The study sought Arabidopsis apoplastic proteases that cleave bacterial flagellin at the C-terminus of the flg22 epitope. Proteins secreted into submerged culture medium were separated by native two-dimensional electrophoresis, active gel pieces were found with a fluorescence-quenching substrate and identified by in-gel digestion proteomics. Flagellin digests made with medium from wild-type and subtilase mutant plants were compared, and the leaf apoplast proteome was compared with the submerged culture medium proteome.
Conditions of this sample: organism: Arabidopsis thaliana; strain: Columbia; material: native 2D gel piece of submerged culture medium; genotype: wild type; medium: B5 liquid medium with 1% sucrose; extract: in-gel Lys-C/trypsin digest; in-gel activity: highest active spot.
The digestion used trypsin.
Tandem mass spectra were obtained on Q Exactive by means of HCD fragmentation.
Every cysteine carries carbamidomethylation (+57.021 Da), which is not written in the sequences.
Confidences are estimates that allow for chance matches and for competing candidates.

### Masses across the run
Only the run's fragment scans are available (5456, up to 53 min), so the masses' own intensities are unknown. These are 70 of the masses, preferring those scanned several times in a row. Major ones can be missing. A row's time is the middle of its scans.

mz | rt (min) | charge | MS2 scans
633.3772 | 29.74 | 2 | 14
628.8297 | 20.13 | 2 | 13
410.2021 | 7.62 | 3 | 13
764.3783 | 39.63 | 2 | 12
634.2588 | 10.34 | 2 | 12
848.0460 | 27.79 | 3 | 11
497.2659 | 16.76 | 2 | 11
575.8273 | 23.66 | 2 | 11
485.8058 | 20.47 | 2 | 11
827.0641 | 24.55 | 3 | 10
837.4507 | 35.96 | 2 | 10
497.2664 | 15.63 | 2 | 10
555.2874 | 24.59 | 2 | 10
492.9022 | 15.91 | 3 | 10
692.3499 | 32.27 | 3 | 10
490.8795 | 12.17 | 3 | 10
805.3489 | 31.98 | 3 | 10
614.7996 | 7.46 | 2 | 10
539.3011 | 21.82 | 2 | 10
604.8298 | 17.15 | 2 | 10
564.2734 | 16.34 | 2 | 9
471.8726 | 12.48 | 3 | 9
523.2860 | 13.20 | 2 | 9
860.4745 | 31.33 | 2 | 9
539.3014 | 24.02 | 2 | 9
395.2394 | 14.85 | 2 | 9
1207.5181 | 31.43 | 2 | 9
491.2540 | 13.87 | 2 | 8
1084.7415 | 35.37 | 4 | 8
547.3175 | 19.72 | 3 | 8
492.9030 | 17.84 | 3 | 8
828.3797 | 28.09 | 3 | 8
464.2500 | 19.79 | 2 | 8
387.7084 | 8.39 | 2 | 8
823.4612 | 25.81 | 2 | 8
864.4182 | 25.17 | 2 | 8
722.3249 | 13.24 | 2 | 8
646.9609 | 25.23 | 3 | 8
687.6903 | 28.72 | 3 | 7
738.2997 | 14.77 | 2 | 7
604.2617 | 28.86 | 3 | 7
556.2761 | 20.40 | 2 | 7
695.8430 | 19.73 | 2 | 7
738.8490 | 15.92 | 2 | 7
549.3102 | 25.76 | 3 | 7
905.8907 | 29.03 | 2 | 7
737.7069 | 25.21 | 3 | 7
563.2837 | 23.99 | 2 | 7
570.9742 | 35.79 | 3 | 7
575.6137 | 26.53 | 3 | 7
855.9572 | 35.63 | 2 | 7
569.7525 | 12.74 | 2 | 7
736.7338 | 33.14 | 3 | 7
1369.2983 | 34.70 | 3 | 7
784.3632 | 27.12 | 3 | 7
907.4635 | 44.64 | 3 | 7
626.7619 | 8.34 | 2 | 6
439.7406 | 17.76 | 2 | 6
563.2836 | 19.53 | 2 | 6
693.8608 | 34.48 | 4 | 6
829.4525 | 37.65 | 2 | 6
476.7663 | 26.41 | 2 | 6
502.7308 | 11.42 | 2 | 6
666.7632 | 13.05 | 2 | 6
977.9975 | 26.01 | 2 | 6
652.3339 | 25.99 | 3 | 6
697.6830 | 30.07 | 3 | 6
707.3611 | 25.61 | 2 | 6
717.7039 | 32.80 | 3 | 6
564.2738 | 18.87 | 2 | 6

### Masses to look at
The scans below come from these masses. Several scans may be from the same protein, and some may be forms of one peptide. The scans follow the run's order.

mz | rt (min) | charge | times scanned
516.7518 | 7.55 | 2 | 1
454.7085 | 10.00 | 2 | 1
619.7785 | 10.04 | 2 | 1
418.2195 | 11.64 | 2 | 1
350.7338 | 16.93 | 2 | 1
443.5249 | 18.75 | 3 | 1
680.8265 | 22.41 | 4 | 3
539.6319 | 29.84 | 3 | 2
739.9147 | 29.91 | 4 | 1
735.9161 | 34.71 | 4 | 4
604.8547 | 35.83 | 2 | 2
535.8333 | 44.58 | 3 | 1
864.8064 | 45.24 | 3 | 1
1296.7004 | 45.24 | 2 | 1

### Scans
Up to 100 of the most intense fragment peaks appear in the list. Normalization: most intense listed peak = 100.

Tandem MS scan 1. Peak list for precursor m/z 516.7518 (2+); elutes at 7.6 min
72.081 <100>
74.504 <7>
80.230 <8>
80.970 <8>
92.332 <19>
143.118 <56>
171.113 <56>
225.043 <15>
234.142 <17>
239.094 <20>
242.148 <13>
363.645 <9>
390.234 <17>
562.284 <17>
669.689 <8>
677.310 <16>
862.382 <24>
Best candidate: VAANDGDGVSK
How sure: 99%
Protein: Cysteine proteinase inhibitor 5 (CYS5, Q41916, Arabidopsis thaliana)
Marked peaks: imm(V) = 72.08 | a2 = 143.12 | b2 = 171.11 | y2 = 234.14 | b3 = 242.15 | y4 = 390.23 | y6 = 562.28 | y7 = 677.31 | y9 = 862.38

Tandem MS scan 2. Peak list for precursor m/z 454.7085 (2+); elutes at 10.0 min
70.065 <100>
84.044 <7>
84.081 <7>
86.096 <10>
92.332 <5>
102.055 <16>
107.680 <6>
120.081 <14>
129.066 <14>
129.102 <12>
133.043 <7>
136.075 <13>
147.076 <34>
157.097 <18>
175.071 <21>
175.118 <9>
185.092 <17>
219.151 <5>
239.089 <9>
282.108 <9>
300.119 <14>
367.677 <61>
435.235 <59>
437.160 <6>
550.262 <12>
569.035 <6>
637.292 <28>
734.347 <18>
Best candidate: SSPSDPYR
How sure: 99%
Protein: Probable pectinesterase/pectinesterase inhibitor 25 (PME25, Q94CB1, Arabidopsis thaliana)
Marked peaks: imm(P) = 70.07 | imm(Y) = 136.08 | a2 = 147.08 | int. SP-CO = 157.10 | b2 = 175.07 | y1 = 175.12 | int. SP = 185.09 | int. PSD-H2O = 282.11 | int. PSD = 300.12 | y6 2+ = 367.68 | y3 = 435.24 | y4 = 550.26 | y5 = 637.29 | y6 = 734.35

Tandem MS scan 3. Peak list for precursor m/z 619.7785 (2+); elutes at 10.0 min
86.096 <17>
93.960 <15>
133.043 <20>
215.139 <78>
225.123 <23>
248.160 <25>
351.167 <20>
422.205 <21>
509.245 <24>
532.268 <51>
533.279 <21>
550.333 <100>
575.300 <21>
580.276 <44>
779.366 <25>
Best candidate: ELGCAQATCTK
How sure: 90%
Protein: hypothetical protein (At5g66590, A0A5S9YHU9, Arabidopsis thaliana)
Marked peaks: imm(L/I) = 86.10 | imm(C(cam)) = 133.04 | a2 = 215.14 | b2-H2O = 225.12 | y2 = 248.16 | y4 = 509.25 | y5 = 580.28 | y7 = 779.37

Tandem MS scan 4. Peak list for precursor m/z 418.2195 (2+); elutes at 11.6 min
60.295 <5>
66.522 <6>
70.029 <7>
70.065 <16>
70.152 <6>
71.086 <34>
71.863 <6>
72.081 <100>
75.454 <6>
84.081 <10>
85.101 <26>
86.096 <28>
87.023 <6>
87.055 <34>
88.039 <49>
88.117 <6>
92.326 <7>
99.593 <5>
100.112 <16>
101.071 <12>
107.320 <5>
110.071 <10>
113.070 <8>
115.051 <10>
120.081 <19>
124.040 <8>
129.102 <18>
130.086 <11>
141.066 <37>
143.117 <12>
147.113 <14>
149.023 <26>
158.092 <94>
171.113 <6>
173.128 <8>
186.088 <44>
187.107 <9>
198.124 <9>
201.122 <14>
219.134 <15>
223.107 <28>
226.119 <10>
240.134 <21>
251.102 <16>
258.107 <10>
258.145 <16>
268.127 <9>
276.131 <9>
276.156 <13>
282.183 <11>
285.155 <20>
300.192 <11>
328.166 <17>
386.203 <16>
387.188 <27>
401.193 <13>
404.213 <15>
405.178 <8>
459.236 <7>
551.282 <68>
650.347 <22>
Best candidate: NAVFQEK
How sure: 99%
Protein: At4g34150 (At4g34150, Q945K9, Arabidopsis thaliana)
Marked peaks: imm(V) = 72.08 | imm(K-NH3) = 84.08 | a1 = 87.06 | imm(Q) = 101.07 | imm(F) = 120.08 | y1-H2O = 129.10 | y1-NH3 = 130.09 | int. AV-CO = 143.12 | y1 = 147.11 | a2 = 158.09 | int. AV = 171.11 | b2 = 186.09 | int. QE = 258.11 | y2-H2O = 258.15 | b3-NH3 = 268.13 | y2 = 276.16 | b3 = 285.16 | y3-H2O = 386.20 | y3-NH3 = 387.19 | y3 = 404.21 | int. FQE = 405.18 | y4 = 551.28 | y5 = 650.35

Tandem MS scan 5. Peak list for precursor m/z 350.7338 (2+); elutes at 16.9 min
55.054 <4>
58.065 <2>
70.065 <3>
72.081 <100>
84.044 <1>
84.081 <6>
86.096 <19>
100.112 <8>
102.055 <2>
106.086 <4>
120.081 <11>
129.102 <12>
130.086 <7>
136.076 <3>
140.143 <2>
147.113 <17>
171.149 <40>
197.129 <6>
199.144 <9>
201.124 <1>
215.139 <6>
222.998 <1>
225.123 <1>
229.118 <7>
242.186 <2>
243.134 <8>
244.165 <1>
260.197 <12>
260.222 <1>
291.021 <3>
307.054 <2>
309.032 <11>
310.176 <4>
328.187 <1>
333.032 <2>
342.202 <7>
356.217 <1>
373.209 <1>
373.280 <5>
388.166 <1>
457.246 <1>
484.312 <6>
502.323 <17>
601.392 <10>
Best candidate: unknown

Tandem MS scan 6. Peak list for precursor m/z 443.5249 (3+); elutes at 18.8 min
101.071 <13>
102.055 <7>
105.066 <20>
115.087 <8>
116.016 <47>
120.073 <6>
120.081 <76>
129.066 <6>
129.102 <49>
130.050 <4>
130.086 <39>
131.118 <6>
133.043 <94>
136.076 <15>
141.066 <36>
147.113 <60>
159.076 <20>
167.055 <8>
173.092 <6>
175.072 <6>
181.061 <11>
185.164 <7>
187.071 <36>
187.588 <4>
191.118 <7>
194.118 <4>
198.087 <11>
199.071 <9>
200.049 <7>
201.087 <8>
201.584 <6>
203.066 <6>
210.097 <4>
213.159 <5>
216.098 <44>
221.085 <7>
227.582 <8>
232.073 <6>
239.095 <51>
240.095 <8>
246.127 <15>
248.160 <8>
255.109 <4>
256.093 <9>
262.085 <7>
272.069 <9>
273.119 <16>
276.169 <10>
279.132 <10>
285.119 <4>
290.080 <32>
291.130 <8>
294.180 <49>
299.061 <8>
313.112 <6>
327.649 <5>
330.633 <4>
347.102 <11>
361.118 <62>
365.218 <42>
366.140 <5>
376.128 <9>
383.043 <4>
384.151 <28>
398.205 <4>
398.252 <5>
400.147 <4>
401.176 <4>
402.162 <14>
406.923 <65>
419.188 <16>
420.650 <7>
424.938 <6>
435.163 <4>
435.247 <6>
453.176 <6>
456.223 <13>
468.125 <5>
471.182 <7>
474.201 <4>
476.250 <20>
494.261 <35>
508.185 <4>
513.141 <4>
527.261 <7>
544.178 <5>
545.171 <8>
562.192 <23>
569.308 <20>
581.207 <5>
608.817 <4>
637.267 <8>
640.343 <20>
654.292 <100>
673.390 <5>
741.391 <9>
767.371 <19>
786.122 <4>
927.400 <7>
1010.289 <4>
Best candidate: ADSQCLCEAFK
How sure: 99%
Protein: Non-specific lipid transfer protein GPI-anchored 31 (LTPG31, Q8VYI9, Arabidopsis thaliana)
Marked peaks: imm(Q) = 101.07 | imm(E) = 102.06 | imm(F) = 120.08 | y1-H2O = 129.10 | y1-NH3 = 130.09 | imm(C(cam)) = 133.04 | y1 = 147.11 | a2 = 159.08 | b2 = 187.07 | b3-H2O = 256.09 | y2-H2O = 276.17 | y2 = 294.18 | y5 2+ = 327.65 | int. CEA = 361.12 | y3 = 365.22 | int. SQC = 376.13 | b4-H2O = 384.15 | b4 = 402.16 | int. LCEA = 474.20 | y4-H2O = 476.25 | y4 = 494.26 | int. CEAF = 508.19 | b5-H2O = 544.18 | b5-NH3 = 545.17 | b5 = 562.19 | y5-NH3 = 637.27 | y5 = 654.29 | y6 = 767.37 | y7 = 927.40

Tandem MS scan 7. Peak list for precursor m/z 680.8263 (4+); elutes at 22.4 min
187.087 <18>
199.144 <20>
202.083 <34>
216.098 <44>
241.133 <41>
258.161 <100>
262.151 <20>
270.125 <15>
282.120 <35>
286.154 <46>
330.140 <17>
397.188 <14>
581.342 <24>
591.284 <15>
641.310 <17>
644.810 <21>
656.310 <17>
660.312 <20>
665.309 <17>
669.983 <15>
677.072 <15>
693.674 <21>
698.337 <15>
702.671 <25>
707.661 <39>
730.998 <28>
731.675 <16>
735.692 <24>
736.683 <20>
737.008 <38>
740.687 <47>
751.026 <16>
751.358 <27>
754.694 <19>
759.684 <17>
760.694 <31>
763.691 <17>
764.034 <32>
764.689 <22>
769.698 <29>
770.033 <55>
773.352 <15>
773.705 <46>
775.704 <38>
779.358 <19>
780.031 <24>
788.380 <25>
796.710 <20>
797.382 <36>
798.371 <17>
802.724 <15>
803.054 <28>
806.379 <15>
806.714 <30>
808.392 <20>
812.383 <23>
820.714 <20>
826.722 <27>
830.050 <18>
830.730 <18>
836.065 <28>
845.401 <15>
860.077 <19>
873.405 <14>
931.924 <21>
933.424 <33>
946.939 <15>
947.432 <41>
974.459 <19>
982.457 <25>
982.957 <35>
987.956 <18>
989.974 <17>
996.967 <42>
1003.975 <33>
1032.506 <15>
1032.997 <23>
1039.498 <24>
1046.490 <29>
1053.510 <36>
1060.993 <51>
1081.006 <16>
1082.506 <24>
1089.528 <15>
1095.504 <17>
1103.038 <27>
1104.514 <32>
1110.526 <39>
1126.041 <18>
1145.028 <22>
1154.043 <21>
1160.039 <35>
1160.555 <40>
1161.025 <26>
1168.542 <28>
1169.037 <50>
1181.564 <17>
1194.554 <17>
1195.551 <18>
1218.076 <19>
Best candidate: none found

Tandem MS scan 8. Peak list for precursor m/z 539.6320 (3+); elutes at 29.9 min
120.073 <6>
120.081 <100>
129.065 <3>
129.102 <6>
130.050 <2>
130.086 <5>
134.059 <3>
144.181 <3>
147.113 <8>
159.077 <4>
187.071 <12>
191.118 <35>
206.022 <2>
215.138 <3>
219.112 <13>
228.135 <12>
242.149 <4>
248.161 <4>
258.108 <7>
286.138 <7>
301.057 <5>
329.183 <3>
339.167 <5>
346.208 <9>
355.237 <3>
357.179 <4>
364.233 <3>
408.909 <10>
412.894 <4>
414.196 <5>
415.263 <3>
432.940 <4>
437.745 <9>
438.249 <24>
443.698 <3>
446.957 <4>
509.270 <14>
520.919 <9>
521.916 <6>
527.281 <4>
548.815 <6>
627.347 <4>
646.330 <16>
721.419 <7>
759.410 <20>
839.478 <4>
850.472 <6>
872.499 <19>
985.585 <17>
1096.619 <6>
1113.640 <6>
Best candidate: FAGEVQLLLHYAGAK
How sure: 99%
Protein: At4g34150 (At4g34150, Q945K9, Arabidopsis thaliana)
Marked peaks: imm(F) = 120.08 | int. AG = 129.07 | y1-H2O = 129.10 | y1-NH3 = 130.09 | y1 = 147.11 | int. GE-CO = 159.08 | int. GE = 187.07 | a2 = 191.12 | b2 = 219.11 | int. VQ = 228.14 | int. QL = 242.15 | int. AGE = 258.11 | int. GEV = 286.14 | y4-NH3 = 329.18 | int. EVQ-H2O = 339.17 | y4 = 346.21 | int. EVQ = 357.18 | int. LLH = 364.23 | int. GEVQ = 414.20 | y5 = 509.27 | y10-NH3 2+ = 548.82 | y6 = 646.33 | y7 = 759.41 | y8 = 872.50 | y9 = 985.59 | y10-NH3 = 1096.62 | y10 = 1113.64

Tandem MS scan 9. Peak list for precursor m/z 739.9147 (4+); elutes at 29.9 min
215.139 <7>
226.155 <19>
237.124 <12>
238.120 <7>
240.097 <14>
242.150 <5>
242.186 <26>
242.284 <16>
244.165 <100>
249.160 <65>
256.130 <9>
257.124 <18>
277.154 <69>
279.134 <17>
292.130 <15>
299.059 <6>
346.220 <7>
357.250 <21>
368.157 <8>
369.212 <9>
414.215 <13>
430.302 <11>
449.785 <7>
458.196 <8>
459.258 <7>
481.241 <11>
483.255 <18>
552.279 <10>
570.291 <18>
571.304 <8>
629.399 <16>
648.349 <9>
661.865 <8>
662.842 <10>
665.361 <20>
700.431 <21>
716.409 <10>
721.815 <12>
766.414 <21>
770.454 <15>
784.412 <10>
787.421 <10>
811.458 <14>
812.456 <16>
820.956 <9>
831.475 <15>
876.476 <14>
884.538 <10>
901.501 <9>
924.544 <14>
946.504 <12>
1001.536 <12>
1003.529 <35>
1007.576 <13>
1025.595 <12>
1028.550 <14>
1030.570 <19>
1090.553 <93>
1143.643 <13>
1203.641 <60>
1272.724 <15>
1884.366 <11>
Best candidate: LKPGTLNSLTYQQQIQLM(ox)LYHIIPK
How sure: 90%
Protein: Fasciclin-like arabinogalactan protein 6 (FLA6, Q9SIL7, Arabidopsis thaliana)
Marked peaks: y2-H2O = 226.16 | b2 = 242.19 | y2 = 244.17 | b5 2+ = 249.16 | int. PGT = 256.13 | y3 = 357.25 | int. PGTL = 369.21 | int. LYH = 414.22 | int. PGTLN = 483.26 | y6 = 770.45 | b8 = 811.46 | y13-NH3 2+ = 812.46 | y13 2+ = 820.96 | y14-NH3 2+ = 876.48 | b9 = 924.54 | b10-H2O = 1007.58 | b10 = 1025.60 | b18-H2O 2+ = 1028.55 | y8 = 1030.57 | y9 = 1143.64

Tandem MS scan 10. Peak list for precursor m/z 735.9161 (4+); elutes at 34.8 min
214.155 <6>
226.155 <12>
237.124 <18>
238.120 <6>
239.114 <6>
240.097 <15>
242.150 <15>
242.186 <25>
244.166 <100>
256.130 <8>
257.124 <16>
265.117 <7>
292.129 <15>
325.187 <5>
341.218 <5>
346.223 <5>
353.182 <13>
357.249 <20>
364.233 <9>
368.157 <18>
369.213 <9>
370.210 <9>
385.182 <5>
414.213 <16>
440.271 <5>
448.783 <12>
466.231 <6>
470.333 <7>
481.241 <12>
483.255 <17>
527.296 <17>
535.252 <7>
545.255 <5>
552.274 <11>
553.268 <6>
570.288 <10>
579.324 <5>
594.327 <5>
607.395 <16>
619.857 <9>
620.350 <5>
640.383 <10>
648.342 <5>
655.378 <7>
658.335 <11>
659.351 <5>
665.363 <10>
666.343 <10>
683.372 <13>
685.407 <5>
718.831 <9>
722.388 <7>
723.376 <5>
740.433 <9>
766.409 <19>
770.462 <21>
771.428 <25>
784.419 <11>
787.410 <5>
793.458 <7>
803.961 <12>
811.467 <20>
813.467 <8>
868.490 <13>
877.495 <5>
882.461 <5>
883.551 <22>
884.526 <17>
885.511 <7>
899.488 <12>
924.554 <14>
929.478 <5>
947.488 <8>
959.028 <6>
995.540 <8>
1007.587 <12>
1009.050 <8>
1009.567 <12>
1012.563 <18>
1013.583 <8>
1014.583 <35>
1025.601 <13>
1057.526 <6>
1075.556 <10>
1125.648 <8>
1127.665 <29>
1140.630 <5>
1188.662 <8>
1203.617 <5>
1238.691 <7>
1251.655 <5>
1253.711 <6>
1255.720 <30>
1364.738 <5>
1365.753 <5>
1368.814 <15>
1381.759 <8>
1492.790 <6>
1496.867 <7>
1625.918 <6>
Relative to scan 9, the neutral mass is about 15.99 Da lighter. Recurring here: scan 9's b2, b8, b9, b10, y2, y3 and y6. Shifted by that mass: scan 9's y8 to 1014.58, y9 to 1127.67.
Best candidate: LKPGTLNSLTYQQQIQLMLYHIIPK
How sure: 99%
Protein: Fasciclin-like arabinogalactan protein 6 (FLA6, Q9SIL7, Arabidopsis thaliana)
Marked peaks: y2-H2O = 226.16 | int. PGT-H2O = 238.12 | b2 = 242.19 | y2 = 244.17 | int. PGT = 256.13 | y3 = 357.25 | int. HII = 364.23 | int. PGTL = 369.21 | int. QQI = 370.21 | int. QQQ = 385.18 | int. LYH = 414.21 | y4 = 470.33 | int. PGTLN = 483.26 | int. LYHI = 527.30 | int. MLYH = 545.26 | int. PGTLNS = 570.29 | y5 = 607.40 | y10-NH3 2+ = 619.86 | y6 = 770.46 | b8-H2O = 793.46 | b8 = 811.47 | y14-NH3 2+ = 868.49 | y7 = 883.55 | b9 = 924.55 | b10-H2O = 1007.59 | y16 2+ = 1009.05 | y8 = 1014.58 | b10 = 1025.60 | y9 = 1127.67 | b11 = 1188.66 | y10-NH3 = 1238.69 | y10 = 1255.72 | y11 = 1368.81 | y12 = 1496.87

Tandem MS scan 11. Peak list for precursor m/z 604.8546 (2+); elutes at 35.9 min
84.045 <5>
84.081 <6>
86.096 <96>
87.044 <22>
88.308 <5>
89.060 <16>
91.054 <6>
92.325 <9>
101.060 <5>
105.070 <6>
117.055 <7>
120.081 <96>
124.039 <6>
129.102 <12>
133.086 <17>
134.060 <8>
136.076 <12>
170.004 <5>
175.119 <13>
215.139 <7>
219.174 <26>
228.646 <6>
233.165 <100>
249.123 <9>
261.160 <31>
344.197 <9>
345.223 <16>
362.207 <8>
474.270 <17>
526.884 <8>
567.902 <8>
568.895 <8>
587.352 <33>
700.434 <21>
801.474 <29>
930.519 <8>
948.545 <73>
Best candidate: FIFTLIEGLR
How sure: 99%
Protein: At4g34150 (At4g34150, Q945K9, Arabidopsis thaliana)
Marked peaks: imm(E-H2O) = 84.05 | imm(L/I) = 86.10 | imm(F) = 120.08 | y1 = 175.12 | int. TL = 215.14 | a2 = 233.17 | int. FT = 249.12 | b2 = 261.16 | int. IFT-H2O = 344.20 | y3 = 345.22 | int. IFT = 362.21 | y4 = 474.27 | y5 = 587.35 | y6 = 700.43 | y7 = 801.47 | y8 = 948.55

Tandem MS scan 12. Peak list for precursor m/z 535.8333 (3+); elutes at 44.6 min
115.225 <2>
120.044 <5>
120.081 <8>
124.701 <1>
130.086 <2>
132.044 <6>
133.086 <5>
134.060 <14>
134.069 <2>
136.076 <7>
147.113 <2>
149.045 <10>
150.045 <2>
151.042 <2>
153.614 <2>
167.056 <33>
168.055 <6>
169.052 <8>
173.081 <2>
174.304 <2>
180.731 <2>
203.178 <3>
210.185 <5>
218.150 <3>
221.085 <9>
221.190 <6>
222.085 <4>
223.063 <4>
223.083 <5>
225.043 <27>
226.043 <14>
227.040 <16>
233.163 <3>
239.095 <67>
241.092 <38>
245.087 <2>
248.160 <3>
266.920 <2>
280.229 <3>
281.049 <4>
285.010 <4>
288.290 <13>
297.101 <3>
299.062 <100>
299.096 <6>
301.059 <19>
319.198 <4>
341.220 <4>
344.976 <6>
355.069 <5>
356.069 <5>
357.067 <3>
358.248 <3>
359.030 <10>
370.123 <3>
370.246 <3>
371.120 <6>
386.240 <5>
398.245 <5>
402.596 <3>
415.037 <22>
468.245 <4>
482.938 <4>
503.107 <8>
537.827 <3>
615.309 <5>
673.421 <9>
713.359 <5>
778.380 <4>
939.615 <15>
Best candidate: no peptide assigned

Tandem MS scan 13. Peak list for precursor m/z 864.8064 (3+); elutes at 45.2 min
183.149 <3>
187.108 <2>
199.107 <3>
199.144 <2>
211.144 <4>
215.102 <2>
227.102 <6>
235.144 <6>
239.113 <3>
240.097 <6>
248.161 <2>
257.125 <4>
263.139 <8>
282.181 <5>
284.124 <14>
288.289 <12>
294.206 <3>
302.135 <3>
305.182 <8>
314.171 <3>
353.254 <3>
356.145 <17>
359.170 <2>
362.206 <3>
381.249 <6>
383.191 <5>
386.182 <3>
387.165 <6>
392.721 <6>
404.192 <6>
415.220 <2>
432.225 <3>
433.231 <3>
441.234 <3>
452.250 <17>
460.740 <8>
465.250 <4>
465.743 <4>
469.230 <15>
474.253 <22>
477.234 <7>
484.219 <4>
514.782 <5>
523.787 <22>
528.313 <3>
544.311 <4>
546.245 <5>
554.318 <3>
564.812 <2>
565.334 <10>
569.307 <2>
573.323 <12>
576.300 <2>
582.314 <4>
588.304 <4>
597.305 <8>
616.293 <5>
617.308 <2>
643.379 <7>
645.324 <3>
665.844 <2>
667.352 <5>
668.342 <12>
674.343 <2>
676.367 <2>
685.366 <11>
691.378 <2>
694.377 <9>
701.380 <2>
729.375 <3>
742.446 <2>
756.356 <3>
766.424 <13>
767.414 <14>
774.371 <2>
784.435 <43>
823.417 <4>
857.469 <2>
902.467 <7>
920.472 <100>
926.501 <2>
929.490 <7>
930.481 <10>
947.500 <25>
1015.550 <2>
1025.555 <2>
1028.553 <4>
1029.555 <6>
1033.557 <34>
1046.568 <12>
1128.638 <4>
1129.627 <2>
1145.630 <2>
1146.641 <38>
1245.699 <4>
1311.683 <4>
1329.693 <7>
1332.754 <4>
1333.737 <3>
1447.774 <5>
Best candidate: QQFPLAVYVVDSVLLPEELFGTK
How sure: 99%
Protein: Fasciclin-like arabinogalactan protein 6 (FLA6, Q9SIL7, Arabidopsis thaliana)
Marked peaks: int. PL-CO = 183.15 | int. SV = 187.11 | int. PE-CO = 199.11 | int. VV = 199.14 | int. PL = 211.14 | int. VD = 215.10 | int. PE = 227.10 | int. VY-CO = 235.14 | b2-H2O = 239.11 | b2-NH3 = 240.10 | y2 = 248.16 | b2 = 257.13 | int. VY = 263.14 | int. PLA = 282.18 | int. VDS-H2O = 284.12 | int. VDS = 302.14 | y3 = 305.18 | int. VVD = 314.17 | int. PEE = 356.15 | int. VYV = 362.21 | int. PLAV = 381.25 | b3-H2O = 386.18 | b3-NH3 = 387.17 | b3 = 404.19 | int. DSVL = 415.22 | y4 = 452.25 | y8 2+ = 460.74 | int. LPEE = 469.23 | int. YVVD = 477.23 | b4-NH3 = 484.22 | int. PLAVY = 544.31 | y10-H2O 2+ = 564.81 | y5 = 565.33 | b5-NH3 = 597.31 | int. PEELF = 616.29 | int. PLAVYV = 643.38 | b6-H2O = 667.35 | b6-NH3 = 668.34 | y6-H2O = 676.37 | b6 = 685.37 | y6 = 694.38 | b7-H2O = 766.42 | b7-NH3 = 767.41 | b7 = 784.44 | y7 = 823.42 | y8-H2O = 902.47 | y8 = 920.47 | b8-H2O = 929.49 | b8-NH3 = 930.48 | b8 = 947.50 | y9-H2O = 1015.55 | b9-H2O = 1028.55 | y9 = 1033.56 | b9 = 1046.57 | y10-H2O = 1128.64 | y10-NH3 = 1129.63 | b10 = 1145.63 | y10 = 1146.64 | y11 = 1245.70 | b12-H2O = 1329.69 | y12 = 1332.75 | y13 = 1447.77

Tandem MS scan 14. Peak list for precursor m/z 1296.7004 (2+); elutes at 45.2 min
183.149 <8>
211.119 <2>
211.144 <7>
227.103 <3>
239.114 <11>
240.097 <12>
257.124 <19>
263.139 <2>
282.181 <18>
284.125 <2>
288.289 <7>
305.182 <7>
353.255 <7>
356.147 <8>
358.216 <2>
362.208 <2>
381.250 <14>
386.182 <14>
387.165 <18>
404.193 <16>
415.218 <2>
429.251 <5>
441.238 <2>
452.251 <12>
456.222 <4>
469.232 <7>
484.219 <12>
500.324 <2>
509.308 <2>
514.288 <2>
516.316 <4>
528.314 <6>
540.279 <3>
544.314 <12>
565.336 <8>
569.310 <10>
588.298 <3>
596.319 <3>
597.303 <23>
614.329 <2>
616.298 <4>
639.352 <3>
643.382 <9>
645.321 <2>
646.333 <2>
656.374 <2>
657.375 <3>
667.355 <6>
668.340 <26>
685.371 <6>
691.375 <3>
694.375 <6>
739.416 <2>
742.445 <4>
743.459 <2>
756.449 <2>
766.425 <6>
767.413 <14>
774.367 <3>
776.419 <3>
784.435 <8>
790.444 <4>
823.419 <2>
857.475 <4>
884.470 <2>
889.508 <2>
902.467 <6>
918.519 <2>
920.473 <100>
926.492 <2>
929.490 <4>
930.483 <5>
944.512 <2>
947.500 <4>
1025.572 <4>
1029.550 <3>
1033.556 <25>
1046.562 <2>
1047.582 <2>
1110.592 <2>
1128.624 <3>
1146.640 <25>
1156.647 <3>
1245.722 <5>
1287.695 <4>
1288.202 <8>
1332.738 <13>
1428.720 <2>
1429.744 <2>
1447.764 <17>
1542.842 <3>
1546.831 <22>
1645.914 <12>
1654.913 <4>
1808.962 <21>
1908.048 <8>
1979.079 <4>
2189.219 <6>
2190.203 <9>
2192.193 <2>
The same neutral mass as scan 13, in a different charge state and at about the same time. Shared peaks include that scan's y6, y7, y8, y9, y10, y11, y12 and y13.
Best candidate: QQFPLAVYVVDSVLLPEELFGTK
How sure: 99%
Protein: Fasciclin-like arabinogalactan protein 6 (FLA6, Q9SIL7, Arabidopsis thaliana)
Marked peaks: int. PL-CO = 183.15 | int. PL = 211.14 | int. PE = 227.10 | b2-H2O = 239.11 | b2-NH3 = 240.10 | b2 = 257.12 | int. VY = 263.14 | int. PLA = 282.18 | y3 = 305.18 | int. PEE = 356.15 | int. VYV = 362.21 | int. PLAV = 381.25 | b3-H2O = 386.18 | b3-NH3 = 387.17 | b3 = 404.19 | int. DSVL = 415.22 | int. FPLA = 429.25 | y4 = 452.25 | int. LPEE = 469.23 | b4-NH3 = 484.22 | int. PLAVY = 544.31 | y5 = 565.34 | b5-H2O = 596.32 | b5-NH3 = 597.30 | b5 = 614.33 | int. PEELF = 616.30 | int. PLAVYV = 643.38 | a6 = 657.38 | b6-H2O = 667.36 | b6-NH3 = 668.34 | b6 = 685.37 | y6 = 694.38 | b7-H2O = 766.43 | b7-NH3 = 767.41 | b7 = 784.44 | y7 = 823.42 | y8-H2O = 902.47 | y8 = 920.47 | b8-H2O = 929.49 | b8-NH3 = 930.48 | b8 = 947.50 | b9-NH3 = 1029.55 | y9 = 1033.56 | b9 = 1046.56 | b10-NH3 = 1128.62 | y10 = 1146.64 | y11 = 1245.72 | prec-H2O 2+ = 1287.70 | prec-NH3 2+ = 1288.20 | y12 = 1332.74 | b13-NH3 = 1429.74 | y13 = 1447.76 | y14 = 1546.83 | y15 = 1645.91 | b15-H2O = 1654.91 | y16 = 1808.96 | y17 = 1908.05 | y18 = 1979.08 | y20 = 2189.22

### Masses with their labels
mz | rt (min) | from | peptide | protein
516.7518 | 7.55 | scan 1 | VAANDGDGVSK | CYS5
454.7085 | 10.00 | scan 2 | SSPSDPYR | PME25
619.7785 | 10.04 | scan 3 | ELGCAQATCTK | hypothetical protein (A0A5S9YHU9)
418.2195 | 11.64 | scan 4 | NAVFQEK | At4g34150 (Q945K9)
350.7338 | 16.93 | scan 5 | unassigned | -
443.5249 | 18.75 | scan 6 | ADSQCLCEAFK | LTPG31
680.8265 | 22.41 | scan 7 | unassigned | -
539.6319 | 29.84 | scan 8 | FAGEVQLLLHYAGAK | At4g34150 (Q945K9)
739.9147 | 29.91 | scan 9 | LKPGTLNSLTYQQQIQLM(ox)LYHIIPK | FLA6
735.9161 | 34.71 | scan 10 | LKPGTLNSLTYQQQIQLMLYHIIPK | FLA6
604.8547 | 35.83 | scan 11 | FIFTLIEGLR | At4g34150 (Q945K9)
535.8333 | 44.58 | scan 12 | unassigned | -
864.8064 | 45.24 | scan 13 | QQFPLAVYVVDSVLLPEELFGTK | FLA6
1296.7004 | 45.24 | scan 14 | QQFPLAVYVVDSVLLPEELFGTK | FLA6

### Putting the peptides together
- Scans 4, 8 and 11: 3 peptides of At4g34150 (At4g34150, Q945K9, Arabidopsis thaliana). These scans cover residues 55-71 and 118-132 of its 247 residues.
- Scans 9, 10, 13 and 14: 2 peptides of Fasciclin-like arabinogalactan protein 6 (FLA6, Q9SIL7, Arabidopsis thaliana). These scans cover residues 89-113 and 169-191 of its 247 residues.